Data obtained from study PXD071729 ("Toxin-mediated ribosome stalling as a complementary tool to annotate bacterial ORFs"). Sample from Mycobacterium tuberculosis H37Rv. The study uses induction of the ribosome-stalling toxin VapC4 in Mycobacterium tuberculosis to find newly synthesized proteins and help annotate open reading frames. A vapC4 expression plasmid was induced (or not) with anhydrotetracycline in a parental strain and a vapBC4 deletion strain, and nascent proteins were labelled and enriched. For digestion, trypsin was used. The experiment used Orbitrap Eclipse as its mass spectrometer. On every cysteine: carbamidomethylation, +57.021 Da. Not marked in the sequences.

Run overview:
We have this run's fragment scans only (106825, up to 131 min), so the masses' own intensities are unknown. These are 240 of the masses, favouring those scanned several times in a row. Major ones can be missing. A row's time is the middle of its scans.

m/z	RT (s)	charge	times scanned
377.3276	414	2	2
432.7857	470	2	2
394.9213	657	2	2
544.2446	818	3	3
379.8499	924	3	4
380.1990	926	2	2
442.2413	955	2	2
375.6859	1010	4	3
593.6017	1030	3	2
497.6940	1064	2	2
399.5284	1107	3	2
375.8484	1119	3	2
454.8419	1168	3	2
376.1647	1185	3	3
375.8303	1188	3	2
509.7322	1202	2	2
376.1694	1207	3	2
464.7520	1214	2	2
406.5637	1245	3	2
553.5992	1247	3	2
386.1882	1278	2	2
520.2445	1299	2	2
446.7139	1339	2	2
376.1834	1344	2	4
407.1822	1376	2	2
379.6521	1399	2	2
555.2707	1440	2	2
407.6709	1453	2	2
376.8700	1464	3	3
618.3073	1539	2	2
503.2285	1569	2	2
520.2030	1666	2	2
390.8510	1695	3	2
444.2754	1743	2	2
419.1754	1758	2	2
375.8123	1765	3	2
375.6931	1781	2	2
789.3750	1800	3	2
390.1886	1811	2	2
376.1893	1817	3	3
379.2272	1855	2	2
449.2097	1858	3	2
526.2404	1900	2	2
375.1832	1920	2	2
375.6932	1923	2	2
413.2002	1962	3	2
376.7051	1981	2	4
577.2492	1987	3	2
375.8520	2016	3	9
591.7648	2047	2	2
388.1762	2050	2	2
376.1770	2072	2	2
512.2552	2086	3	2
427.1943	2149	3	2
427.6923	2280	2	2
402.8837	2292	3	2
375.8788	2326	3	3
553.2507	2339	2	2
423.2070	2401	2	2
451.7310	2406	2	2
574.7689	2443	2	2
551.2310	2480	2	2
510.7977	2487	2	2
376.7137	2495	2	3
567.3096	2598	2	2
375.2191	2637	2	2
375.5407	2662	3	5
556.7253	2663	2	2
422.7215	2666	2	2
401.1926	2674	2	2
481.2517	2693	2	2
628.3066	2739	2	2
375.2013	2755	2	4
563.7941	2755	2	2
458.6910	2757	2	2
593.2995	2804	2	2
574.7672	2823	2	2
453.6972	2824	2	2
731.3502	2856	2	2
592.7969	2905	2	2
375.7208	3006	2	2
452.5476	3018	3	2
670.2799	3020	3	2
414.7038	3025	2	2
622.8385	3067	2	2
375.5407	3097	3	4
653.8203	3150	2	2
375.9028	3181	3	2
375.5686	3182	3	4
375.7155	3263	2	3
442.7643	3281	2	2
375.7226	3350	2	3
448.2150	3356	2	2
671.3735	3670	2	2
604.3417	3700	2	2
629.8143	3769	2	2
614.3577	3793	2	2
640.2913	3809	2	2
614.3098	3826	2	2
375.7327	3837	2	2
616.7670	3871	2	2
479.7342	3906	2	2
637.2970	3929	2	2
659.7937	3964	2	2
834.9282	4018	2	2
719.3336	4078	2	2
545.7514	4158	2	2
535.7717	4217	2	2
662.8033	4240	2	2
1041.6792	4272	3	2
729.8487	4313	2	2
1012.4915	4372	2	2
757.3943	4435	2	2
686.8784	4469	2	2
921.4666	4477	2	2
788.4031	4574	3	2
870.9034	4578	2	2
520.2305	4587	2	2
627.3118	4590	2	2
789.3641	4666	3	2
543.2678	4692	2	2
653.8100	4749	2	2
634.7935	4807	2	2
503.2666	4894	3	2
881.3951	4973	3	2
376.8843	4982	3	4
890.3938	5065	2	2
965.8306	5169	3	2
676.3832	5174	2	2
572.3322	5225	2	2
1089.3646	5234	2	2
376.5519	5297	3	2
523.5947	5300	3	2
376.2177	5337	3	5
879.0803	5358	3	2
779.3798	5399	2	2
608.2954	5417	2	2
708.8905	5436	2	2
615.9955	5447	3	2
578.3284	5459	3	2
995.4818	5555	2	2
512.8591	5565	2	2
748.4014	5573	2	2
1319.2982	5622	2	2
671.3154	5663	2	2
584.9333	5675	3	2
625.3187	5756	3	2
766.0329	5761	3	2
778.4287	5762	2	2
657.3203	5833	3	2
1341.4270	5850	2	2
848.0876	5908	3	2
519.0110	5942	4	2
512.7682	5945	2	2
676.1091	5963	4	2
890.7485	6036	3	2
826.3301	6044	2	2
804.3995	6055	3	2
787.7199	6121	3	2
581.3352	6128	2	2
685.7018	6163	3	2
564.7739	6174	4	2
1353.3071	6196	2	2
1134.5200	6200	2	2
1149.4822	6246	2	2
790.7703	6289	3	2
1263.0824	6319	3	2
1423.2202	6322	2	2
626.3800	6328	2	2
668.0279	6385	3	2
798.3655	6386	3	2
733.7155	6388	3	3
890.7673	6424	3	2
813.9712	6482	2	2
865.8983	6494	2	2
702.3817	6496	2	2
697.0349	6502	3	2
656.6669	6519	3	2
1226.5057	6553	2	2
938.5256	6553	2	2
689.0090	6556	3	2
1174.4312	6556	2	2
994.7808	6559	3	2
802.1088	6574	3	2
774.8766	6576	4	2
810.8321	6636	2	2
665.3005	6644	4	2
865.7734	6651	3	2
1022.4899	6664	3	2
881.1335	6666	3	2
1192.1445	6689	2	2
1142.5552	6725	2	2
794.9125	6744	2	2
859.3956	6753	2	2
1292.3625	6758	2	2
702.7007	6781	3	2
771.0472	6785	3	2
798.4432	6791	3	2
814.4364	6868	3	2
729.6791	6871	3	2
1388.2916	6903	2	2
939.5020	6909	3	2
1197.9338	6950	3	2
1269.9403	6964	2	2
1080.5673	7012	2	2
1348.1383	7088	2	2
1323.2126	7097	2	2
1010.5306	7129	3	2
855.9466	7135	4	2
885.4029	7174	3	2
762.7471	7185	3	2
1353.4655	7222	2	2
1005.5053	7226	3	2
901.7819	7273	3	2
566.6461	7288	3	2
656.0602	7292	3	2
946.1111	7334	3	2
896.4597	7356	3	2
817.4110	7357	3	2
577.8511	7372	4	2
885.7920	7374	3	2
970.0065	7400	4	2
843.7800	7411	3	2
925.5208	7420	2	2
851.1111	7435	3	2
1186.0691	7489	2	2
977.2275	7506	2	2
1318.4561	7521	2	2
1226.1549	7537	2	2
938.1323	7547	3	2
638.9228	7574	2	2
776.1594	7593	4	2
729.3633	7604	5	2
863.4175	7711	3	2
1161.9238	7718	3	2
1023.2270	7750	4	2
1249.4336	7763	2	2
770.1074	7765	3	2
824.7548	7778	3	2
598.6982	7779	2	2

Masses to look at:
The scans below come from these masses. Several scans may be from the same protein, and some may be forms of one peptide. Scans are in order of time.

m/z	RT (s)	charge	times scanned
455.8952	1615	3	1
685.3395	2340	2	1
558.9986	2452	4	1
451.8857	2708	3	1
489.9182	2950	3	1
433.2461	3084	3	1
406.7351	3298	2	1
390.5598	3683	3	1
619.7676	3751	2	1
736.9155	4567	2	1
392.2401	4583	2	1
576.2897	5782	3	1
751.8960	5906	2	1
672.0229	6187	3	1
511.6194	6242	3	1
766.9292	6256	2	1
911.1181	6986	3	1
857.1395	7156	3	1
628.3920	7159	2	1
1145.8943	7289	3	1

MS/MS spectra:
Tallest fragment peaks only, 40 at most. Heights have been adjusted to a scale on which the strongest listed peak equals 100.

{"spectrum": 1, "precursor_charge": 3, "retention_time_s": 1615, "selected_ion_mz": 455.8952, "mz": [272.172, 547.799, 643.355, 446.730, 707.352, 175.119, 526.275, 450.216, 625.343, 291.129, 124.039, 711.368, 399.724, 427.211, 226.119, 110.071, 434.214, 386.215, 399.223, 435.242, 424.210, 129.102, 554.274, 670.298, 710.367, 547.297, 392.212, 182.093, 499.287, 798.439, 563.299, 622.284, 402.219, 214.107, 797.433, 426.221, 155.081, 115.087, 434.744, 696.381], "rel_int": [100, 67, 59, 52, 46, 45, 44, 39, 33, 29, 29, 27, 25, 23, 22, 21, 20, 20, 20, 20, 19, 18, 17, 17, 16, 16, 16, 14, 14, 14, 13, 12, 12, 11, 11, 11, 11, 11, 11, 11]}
Putative IDs: {"HNVTM[+15.9949]AAVVHDR": "very likely"}
Protein: Phenolphthiocerol/phthiocerol polyketide synthase subunit E (ppsE, P9WQE1)
Explained peaks: 175.119 is y1; 427.211 is y3; 214.107 is y3^2; 526.275 is y4; 625.343 is y5; 696.381 is y6; 670.298 is b6; 434.214 is b4-18; 291.129 is b5-18^2; 450.216 is prec-17^3; 110.071 is H immonium

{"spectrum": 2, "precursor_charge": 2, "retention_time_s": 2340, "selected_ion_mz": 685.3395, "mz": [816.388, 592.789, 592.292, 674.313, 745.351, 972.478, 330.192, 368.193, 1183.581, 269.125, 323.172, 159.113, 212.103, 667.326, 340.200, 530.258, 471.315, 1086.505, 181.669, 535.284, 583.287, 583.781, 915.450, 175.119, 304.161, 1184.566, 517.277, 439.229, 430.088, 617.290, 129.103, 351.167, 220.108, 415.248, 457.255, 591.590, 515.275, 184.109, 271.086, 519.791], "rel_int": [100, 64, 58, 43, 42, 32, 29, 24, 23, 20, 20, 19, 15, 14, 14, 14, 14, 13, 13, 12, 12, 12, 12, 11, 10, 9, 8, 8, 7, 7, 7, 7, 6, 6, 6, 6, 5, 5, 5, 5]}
Putative IDs: {"SVPNGVAAGSPEER": "near certain"}
Protein: Phenolphthiocerol/phthiocerol polyketide synthase subunit E (ppsE, P9WQE1)
Explained peaks: 175.119 is y1; 304.161 is y2; 530.258 is y4; 617.290 is y5; 674.313 is y6; 745.351 is y7; 816.388 is y8; 915.450 is y9; 972.478 is y10; 1183.581 is y12; 592.292 is y12^2; 583.287 is y12-18^2; 583.781 is y12-17^2; 159.113 is a2; 184.109 is internal PN-28; 212.103 is internal PN; 269.125 is internal PNG; 368.193 is internal VPNG; 439.229 is internal PNGVA; 592.789 is y12^2 13C

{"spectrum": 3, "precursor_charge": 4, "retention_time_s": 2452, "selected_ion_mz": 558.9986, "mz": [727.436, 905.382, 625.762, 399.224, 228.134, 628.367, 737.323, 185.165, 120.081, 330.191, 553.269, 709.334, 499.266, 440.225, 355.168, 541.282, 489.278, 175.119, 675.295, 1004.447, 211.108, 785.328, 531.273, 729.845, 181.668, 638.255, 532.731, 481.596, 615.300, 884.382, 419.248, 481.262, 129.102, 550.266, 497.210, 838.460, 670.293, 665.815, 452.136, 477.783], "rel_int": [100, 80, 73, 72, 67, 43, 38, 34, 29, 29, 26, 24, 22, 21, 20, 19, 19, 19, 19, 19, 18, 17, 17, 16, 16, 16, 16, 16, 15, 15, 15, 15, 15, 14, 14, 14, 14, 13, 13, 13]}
Putative IDs: {"AAEHDNVFVGEAAHDGEHGDR": "very likely"}
Protein: Phenolphthiocerol/phthiocerol polyketide synthase subunit E (ppsE, P9WQE1)
Explained peaks: 175.119 is y1; 670.293 is y6; 785.328 is y7; 497.210 is y9^2; 532.731 is y10^2; 625.762 is y12^2; 675.295 is y13^2; 638.255 is b6; 737.323 is b7; 884.382 is b8; 120.081 is F immonium

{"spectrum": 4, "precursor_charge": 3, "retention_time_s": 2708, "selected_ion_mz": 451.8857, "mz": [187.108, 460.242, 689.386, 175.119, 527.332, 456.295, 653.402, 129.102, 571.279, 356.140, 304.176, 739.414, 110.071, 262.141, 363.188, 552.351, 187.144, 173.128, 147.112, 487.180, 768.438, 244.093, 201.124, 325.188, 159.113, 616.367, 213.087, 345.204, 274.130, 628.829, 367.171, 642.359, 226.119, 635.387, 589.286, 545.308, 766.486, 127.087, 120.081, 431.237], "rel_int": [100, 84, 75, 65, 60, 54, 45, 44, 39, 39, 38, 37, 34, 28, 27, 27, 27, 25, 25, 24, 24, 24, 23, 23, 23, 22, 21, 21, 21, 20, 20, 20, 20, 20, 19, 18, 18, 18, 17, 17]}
Putative IDs: {"HAM[+15.9949]MQPDAPALR": "very likely", "HAMM[+15.9949]QPDAPALR": "long shot"}
The doubt is over which residue is modified.
Protein: Probable fatty-acid-CoA ligase FadD5 (Fatty-acid-CoA synthetase) (Fatty-acid-CoA synthase) (fadD5, O07411)
Explained peaks (top candidate): 175.119 is y1; 456.295 is y4; 527.332 is y5; 642.359 is y6; 739.414 is y7; 356.140 is b3; 487.180 is b4; 244.093 is b4^2; 110.071 is H immonium
Further peaks fit a co-eluting peptide: KPQVVTIEPTDK [z=3] - 147.112 is y1; 262.141 is y2; 363.188 is y3; 460.242 is y4; 552.351 is b5; 589.286 is y5; 653.402 is b6; 766.486 is b7

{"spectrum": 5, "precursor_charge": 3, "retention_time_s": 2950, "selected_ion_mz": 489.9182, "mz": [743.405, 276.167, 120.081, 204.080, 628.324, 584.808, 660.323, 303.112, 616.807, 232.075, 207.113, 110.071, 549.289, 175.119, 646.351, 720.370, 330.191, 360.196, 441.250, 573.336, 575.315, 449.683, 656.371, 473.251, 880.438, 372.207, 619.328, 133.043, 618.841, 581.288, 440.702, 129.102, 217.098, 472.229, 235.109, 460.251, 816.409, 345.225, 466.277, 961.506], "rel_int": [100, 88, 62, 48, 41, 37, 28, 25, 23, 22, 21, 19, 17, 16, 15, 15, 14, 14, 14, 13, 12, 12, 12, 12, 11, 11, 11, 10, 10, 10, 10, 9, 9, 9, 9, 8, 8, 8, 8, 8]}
Putative IDs: {"CAALATHPAALDTR": "near certain"}
Protein: Phenolphthiocerol/phthiocerol polyketide synthase subunit E (ppsE, P9WQE1)
Explained peaks: 175.119 is y1; 276.167 is y2; 575.315 is y5; 646.351 is y6; 743.405 is y7; 372.207 is y7^2; 618.841 is y12^2; 232.075 is b2; 303.112 is b3; 133.043 is a1; 204.080 is a2; 110.071 is H immonium
Further peaks fit a co-eluting peptide: VCM[+15.9949]IDGLR [z=2] - 345.225 is y3; 460.251 is y4; 573.336 is y5; 720.370 is y6

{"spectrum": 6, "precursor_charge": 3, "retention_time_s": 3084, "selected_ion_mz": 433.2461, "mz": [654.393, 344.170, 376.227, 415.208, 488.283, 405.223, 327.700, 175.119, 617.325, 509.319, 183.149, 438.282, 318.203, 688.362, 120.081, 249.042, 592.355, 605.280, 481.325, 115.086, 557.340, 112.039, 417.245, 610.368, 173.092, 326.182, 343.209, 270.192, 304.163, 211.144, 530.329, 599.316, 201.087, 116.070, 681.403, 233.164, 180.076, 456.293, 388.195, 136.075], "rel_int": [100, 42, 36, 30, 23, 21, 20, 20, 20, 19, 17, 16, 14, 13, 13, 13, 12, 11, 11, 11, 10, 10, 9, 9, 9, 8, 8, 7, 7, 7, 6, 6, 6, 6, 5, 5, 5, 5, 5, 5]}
Putative IDs: {"RIPAATAEALER": "near certain"}
Protein: Phenolphthiocerol/phthiocerol polyketide synthase subunit E (ppsE, P9WQE1)
Explained peaks: 175.119 is y1; 304.163 is y2; 417.245 is y3; 488.283 is y4; 617.325 is y5; 688.362 is y6; 270.192 is b2; 438.282 is b4; 509.319 is b5; 610.368 is b6; 681.403 is b7; 599.316 is y5-18; 592.355 is b6-18; 481.325 is a5
Further peaks fit a co-eluting peptide: LPPTLPAR [z=2] - 211.144 is b2; 343.209 is y3; 456.293 is y4; 557.340 is y5; 654.393 is y6

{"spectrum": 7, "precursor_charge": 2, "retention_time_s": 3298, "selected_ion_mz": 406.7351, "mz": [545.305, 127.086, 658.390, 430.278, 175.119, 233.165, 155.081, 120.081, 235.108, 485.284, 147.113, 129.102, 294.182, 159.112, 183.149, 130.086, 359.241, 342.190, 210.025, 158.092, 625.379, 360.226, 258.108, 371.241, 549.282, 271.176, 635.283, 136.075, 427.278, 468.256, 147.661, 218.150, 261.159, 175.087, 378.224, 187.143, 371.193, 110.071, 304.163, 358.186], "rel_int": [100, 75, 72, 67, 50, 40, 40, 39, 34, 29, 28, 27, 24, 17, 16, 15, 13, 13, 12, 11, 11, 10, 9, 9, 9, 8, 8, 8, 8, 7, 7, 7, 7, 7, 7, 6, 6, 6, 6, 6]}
Putative IDs: {"GPLDAAIR": "near certain"}
Protein: Uncharacterized NTE family protein Rv1063c (Rv1063c, P9WIY9)
Explained peaks: 175.119 is y1; 359.241 is y3; 430.278 is y4; 545.305 is y5; 658.390 is y6; 378.224 is y7^2; 155.081 is b2; 158.092 is y1-17; 271.176 is y2-17; 127.086 is a2; 258.108 is internal DAA; 371.193 is internal LDAA

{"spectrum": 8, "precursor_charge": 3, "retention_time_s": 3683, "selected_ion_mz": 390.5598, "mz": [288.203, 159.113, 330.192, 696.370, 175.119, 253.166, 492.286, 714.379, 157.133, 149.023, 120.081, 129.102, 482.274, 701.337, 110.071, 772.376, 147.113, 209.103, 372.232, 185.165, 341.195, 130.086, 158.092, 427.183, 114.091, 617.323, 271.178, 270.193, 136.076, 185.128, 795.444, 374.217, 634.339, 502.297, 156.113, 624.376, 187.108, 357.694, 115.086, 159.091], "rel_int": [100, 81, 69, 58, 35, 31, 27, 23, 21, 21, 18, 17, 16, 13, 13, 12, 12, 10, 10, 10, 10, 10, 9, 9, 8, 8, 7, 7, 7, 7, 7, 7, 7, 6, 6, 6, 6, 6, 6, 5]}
Putative IDs: {"SVLRPDVDLR": "near certain"}
Protein: Phenolphthiocerol/phthiocerol polyketide synthase subunit E (ppsE, P9WQE1)
Explained peaks: 175.119 is y1; 288.203 is y2; 502.297 is y4; 617.323 is y5; 714.379 is y6; 357.694 is y6^2; 492.286 is y8^2; 187.108 is b2; 158.092 is y1-17; 270.193 is y2-18; 271.178 is y2-17; 696.370 is y6-18; 159.113 is a2; 427.183 is internal PDVD; 482.274 is internal LRPD

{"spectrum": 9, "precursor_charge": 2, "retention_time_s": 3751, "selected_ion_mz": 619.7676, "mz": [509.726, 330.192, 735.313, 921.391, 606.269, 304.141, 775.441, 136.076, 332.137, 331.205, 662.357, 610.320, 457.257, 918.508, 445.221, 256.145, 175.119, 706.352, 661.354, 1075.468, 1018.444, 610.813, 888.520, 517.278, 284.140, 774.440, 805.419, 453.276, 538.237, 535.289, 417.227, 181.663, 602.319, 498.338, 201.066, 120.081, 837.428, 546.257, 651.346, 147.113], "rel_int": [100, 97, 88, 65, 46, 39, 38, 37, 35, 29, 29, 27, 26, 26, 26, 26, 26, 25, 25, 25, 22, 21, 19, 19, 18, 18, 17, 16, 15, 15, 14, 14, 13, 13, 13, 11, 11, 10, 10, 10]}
Putative IDs: {"YGPWECDGVR": "near certain"}
Protein: Phenolphthiocerol/phthiocerol polyketide synthase subunit E (ppsE, P9WQE1)
Explained peaks: 175.119 is y1; 606.269 is y5; 735.313 is y6; 921.391 is y7; 1018.444 is y8; 509.726 is y8^2; 1075.468 is y9; 538.237 is y9^2; 136.076 is Y immonium

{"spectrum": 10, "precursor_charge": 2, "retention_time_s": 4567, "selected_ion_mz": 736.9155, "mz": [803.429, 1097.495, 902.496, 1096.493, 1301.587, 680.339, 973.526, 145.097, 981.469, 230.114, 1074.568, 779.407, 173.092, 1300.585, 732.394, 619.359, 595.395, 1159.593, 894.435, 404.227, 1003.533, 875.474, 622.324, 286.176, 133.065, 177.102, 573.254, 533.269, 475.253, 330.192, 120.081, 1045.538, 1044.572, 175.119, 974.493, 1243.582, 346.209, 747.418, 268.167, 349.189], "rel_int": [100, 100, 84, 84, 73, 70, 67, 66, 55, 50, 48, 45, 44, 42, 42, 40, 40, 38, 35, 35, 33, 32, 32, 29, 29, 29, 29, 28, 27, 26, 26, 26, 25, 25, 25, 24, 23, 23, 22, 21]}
Putative IDs: {"ALTLAQQQPYLAR": "very likely"}
Protein: Probable fatty-acid-CoA ligase FadD5 (Fatty-acid-CoA synthetase) (Fatty-acid-CoA synthase) (fadD5, O07411)
Explained peaks: 175.119 is y1; 619.359 is y5; 747.418 is y6; 875.474 is y7; 1003.533 is y8; 1074.568 is y9; 286.176 is b3; 268.167 is b3-18
Further peaks fit a co-eluting peptide: TAGFDSDVFEGTAR [z=2] - 173.092 is b2; 230.114 is b3; 404.227 is y4; 533.269 is y5; 680.339 is y6; 779.407 is y7; 894.435 is y8; 981.469 is y9; 1096.493 is y10; 1300.585 is y12

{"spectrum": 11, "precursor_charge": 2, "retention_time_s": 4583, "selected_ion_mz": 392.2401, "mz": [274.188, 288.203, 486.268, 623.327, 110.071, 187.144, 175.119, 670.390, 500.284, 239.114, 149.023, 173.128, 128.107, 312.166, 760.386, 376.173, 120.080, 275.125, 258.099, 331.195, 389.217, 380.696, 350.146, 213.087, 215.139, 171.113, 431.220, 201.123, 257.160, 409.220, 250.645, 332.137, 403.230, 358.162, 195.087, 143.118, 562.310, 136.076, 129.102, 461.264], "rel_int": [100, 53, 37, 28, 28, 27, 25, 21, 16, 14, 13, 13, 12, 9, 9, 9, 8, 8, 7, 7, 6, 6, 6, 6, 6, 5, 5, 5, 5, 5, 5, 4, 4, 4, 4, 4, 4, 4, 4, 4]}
Putative IDs: {"IGLPDIR": "very likely", "IAVPEVR": "long shot"}
The fragments do not clearly separate these candidates.
Protein: Phenolphthiocerol/phthiocerol polyketide synthase subunit E (ppsE, P9WQE1)
Explained peaks (top candidate): 175.119 is y1; 288.203 is y2; 403.230 is y3; 500.284 is y4; 250.645 is y4^2; 670.390 is y6; 171.113 is b2; 143.118 is a2
Further peaks fit a co-eluting peptide: VTITHHPDVR [z=3] - 201.123 is b2; 274.188 is y2; 389.217 is y3; 486.268 is y4; 623.327 is y5; 760.386 is y6

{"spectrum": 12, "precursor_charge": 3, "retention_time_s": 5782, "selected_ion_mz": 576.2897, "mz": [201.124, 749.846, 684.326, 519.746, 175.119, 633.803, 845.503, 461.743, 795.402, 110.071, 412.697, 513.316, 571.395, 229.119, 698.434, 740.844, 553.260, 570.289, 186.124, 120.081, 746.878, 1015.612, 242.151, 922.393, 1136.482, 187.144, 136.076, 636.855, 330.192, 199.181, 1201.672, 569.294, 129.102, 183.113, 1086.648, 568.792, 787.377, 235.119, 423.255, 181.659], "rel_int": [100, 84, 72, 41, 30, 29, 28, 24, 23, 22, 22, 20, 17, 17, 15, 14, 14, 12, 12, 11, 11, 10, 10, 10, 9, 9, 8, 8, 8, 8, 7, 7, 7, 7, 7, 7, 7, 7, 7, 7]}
Putative IDs: {"HPLQDVDDRDTFLR": "very likely"}
Protein: Phenolphthiocerol/phthiocerol polyketide synthase subunit E (ppsE, P9WQE1)
Explained peaks: 175.119 is y1; 461.743 is y7^2; 568.792 is y9^2; 746.878 is y12^2; 795.402 is y13^2; 235.119 is b2; 330.192 is b3-18; 787.377 is b7-18; 570.289 is prec-18^3; 110.071 is H immonium; 120.081 is F immonium; 569.294 is y9^2 13C
Further peaks fit a co-eluting peptide: LQNVADAGIFGKPQLR [z=3] - 242.151 is b2; 513.316 is y4; 698.434 is y6; 845.503 is y7; 1015.612 is y9; 1086.648 is y10; 1201.672 is y11

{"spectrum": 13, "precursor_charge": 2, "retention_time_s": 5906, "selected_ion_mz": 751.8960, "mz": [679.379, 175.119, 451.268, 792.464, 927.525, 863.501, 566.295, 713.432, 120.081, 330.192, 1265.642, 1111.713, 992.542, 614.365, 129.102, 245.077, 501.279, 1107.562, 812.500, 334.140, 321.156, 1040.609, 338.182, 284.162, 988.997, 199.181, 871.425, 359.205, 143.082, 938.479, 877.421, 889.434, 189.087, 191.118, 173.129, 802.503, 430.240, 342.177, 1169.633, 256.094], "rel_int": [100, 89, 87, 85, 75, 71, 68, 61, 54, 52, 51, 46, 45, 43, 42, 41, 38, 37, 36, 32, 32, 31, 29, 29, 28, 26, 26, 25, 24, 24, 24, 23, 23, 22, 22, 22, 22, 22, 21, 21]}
Putative IDs: {"FADELDVVLAAPSR": "near certain"}
Protein: Phenolphthiocerol/phthiocerol polyketide synthase subunit E (ppsE, P9WQE1)
Explained peaks: 175.119 is y1; 359.205 is y3; 430.240 is y4; 501.279 is y5; 614.365 is y6; 713.432 is y7; 812.500 is y8; 927.525 is y9; 1040.609 is y10; 334.140 is b3; 889.434 is b8; 342.177 is y3-17; 871.425 is b8-18; 191.118 is a2; 120.081 is F immonium
Further peaks fit a co-eluting peptide: STLEKDNTVGTDEALLDIYR [z=3] - 189.087 is b2; 338.182 is y2; 451.268 is y3; 566.295 is y4; 679.379 is y5; 792.464 is y6; 863.501 is y7; 992.542 is y8; 1107.562 is y9; 1265.642 is y11

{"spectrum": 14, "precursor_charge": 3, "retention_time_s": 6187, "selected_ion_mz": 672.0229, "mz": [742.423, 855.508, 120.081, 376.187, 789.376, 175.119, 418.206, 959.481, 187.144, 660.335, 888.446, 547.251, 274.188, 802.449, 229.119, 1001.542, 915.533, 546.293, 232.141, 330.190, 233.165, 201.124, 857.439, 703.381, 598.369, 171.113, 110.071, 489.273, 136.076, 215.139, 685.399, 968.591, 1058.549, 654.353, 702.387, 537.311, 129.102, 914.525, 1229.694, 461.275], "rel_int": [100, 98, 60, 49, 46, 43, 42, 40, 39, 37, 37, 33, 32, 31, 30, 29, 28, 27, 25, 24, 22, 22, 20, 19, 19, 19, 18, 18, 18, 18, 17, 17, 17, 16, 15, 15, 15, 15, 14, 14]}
Putative IDs: {"TIAQTVGEGVVAVELEGEGR": "near certain"}
Protein: Phenolphthiocerol/phthiocerol polyketide synthase subunit E (ppsE, P9WQE1)
Explained peaks: 175.119 is y1; 232.141 is y2; 418.206 is y4; 547.251 is y5; 660.335 is y6; 789.376 is y7; 888.446 is y8; 959.481 is y9; 1058.549 is y10; 215.139 is b2; 857.439 is b9; 654.353 is b7-17; 187.144 is a2

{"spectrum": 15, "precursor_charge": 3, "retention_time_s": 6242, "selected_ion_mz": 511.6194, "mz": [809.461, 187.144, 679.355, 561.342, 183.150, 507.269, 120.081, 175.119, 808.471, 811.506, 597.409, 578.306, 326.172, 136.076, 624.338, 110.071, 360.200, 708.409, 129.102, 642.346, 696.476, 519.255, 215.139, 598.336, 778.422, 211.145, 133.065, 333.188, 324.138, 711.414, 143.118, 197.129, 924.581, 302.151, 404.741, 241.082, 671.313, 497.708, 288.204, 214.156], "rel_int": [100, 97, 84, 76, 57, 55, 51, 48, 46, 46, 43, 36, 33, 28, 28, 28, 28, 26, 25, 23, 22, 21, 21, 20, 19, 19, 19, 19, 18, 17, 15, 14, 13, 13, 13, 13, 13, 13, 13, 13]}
Putative IDs: {"QILATDIVTAFGQR": "near certain"}
Protein: Phenolphthiocerol/phthiocerol polyketide synthase subunit E (ppsE, P9WQE1)
Explained peaks: 175.119 is y1; 360.200 is y3; 507.269 is y4; 578.306 is y5; 679.355 is y6; 778.422 is y7; 642.346 is b6; 624.338 is b6-18; 214.156 is a2; 120.081 is F immonium

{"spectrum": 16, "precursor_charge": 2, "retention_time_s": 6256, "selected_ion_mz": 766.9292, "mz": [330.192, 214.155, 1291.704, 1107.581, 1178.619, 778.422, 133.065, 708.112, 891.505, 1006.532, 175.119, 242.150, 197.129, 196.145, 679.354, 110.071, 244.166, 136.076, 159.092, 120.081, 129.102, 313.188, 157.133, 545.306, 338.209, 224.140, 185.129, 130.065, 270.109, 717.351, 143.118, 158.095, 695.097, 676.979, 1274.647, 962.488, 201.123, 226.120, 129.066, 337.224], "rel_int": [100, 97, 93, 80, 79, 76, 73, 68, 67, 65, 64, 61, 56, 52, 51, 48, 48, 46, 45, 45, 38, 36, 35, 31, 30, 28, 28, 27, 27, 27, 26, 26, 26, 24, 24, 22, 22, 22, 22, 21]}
Same neutral mass as scan 15, at another charge and at about the same time. Shared peaks include scan 15's y1, y6 and y7.
Putative IDs: {"QILATDIVTAFGQR": "near certain"}
Protein: Phenolphthiocerol/phthiocerol polyketide synthase subunit E (ppsE, P9WQE1)
Explained peaks: 175.119 is y1; 679.354 is y6; 778.422 is y7; 891.505 is y8; 1006.532 is y9; 1107.581 is y10; 1178.619 is y11; 1291.704 is y12; 242.150 is b2; 158.095 is y1-17; 224.140 is b2-18; 337.224 is b3-18; 338.209 is b3-17; 214.155 is a2; 157.133 is internal LA-28; 185.129 is internal LA; 201.123 is internal VT; 120.081 is F immonium

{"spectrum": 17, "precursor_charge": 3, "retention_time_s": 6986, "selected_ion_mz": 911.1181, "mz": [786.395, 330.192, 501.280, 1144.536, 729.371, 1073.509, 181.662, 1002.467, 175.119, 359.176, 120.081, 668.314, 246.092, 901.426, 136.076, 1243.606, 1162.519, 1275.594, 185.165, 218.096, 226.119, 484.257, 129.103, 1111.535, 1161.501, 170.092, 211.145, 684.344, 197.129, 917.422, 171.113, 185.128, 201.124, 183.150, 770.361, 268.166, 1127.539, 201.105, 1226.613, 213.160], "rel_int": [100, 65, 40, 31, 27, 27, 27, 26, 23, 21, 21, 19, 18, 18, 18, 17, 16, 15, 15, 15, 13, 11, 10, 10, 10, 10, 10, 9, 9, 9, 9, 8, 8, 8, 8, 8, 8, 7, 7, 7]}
Putative IDs: not identified
Part of the spectrum fits: NMITGAAQMDGAILVVAATDGPMPQTR [z=3] - 175.119 is y1; 246.092 is b2; 359.176 is b3; 501.280 is y4; 729.371 is y6; 786.395 is y7; 1002.467 is y9; 1073.509 is y10; 1144.536 is y11; 1161.501 is b12; 1243.606 is y12

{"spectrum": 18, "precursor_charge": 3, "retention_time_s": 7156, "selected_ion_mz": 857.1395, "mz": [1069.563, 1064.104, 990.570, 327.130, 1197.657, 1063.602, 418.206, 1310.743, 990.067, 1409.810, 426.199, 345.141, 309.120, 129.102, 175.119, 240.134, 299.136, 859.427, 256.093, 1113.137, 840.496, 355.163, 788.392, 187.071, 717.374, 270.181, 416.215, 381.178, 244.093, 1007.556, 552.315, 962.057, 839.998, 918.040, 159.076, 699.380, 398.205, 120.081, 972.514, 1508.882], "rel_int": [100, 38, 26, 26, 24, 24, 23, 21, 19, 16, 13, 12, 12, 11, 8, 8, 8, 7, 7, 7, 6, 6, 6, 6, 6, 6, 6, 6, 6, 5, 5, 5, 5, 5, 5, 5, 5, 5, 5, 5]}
Putative IDs: {"ADGTVFGSGVGLVVLKPLAAAIDAGDR": "near certain"}
Protein: Phenolphthiocerol/phthiocerol polyketide synthase subunit E (ppsE, P9WQE1)
Explained peaks: 175.119 is y1; 418.206 is y4; 788.392 is y8; 859.427 is y9; 972.514 is y10; 1069.563 is y11; 1197.657 is y12; 1310.743 is y13; 1409.810 is y14; 1508.882 is y15; 839.998 is y17^2; 918.040 is y19^2; 990.067 is y21^2; 1063.602 is y22^2; 1113.137 is y23^2; 187.071 is b2; 244.093 is b3; 345.141 is b4; 327.130 is b4-18; 426.199 is b5-18; 159.076 is a2; 270.181 is internal VGL; 120.081 is F immonium; 840.496 is y17^2 13C; 990.570 is y21^2 13C; 1064.104 is y22^2 13C

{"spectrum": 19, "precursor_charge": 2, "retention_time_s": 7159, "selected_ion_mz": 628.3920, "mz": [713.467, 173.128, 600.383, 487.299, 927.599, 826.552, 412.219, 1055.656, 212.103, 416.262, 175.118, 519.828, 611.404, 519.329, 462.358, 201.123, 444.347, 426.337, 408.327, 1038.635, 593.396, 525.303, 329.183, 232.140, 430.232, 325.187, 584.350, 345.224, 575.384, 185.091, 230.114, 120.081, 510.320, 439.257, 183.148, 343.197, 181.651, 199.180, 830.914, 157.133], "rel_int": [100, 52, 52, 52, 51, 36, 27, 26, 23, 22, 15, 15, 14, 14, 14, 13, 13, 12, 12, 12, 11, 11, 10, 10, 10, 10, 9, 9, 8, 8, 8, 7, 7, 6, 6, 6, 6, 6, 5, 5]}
Putative IDs: {"SIQTILLAALGR": "near certain"}
Protein: Phenolphthiocerol/phthiocerol polyketide synthase subunit E (ppsE, P9WQE1)
Explained peaks: 175.118 is y1; 232.140 is y2; 345.224 is y3; 416.262 is y4; 487.299 is y5; 600.383 is y6; 713.467 is y7; 826.552 is y8; 927.599 is y9; 1055.656 is y10; 201.123 is b2; 329.183 is b3; 430.232 is b4; 1038.635 is y10-17; 519.329 is y10-18^2; 412.219 is b4-18; 525.303 is b5-18; 173.128 is a2; 212.103 is internal QT-18; 230.114 is internal QT; 325.187 is internal IQT-18; 343.197 is internal IQT; 519.828 is y10-18^2 13C

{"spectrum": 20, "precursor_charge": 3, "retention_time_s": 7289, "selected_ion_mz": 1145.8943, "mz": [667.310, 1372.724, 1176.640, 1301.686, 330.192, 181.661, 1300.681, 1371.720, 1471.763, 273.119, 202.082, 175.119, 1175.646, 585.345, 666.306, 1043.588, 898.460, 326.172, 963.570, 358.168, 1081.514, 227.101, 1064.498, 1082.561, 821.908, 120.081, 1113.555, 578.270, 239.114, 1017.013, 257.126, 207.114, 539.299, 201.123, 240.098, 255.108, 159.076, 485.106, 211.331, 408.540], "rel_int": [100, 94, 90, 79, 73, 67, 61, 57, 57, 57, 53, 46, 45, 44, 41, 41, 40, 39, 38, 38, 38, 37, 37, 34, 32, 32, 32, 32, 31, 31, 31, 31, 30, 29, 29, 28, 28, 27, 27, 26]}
Putative IDs: no confident match

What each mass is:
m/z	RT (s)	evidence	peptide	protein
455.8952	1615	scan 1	HNVTM[+15.9949]AAVVHDR	ppsE
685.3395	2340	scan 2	SVPNGVAAGSPEER	ppsE
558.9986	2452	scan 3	AAEHDNVFVGEAAHDGEHGDR	ppsE
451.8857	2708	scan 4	HAM[+15.9949]MQPDAPALR (site uncertain)	fadD5
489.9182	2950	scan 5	CAALATHPAALDTR	ppsE
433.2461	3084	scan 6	RIPAATAEALER	ppsE
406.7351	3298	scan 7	GPLDAAIR	Rv1063c
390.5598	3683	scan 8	SVLRPDVDLR	ppsE
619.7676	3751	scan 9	YGPWECDGVR	ppsE
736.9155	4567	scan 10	ALTLAQQQPYLAR	fadD5
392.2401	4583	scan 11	IGLPDIR	ppsE
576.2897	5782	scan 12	HPLQDVDDRDTFLR	ppsE
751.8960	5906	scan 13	FADELDVVLAAPSR	ppsE
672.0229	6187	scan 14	TIAQTVGEGVVAVELEGEGR	ppsE
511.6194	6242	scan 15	QILATDIVTAFGQR	ppsE
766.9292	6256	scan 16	QILATDIVTAFGQR	ppsE
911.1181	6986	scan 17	unassigned	-
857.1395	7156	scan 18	ADGTVFGSGVGLVVLKPLAAAIDAGDR	ppsE
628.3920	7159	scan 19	SIQTILLAALGR	ppsE
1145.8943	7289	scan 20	unassigned	-

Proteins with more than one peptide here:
- Scans 1, 2, 3, 5, 6, 8, 9, 11, 12, 13, 14, 15, 16, 18 and 19: 14 peptides of Phenolphthiocerol/phthiocerol polyketide synthase subunit E (ppsE, P9WQE1). These scans cover residues 242-268, 409-418, 500-511, 520-540, 797-810, 843-856, 1051-1057, 1098-1111, 1162-1175, 1197-1210, 1267-1308 and 1433-1444 of its 1488 residues.
- Scans 4 and 10: 2 peptides of Probable fatty-acid-CoA ligase FadD5 (Fatty-acid-CoA synthetase) (Fatty-acid-CoA synthase) (fadD5, O07411). These scans cover residues 12-24 and 35-46 of its 554 residues.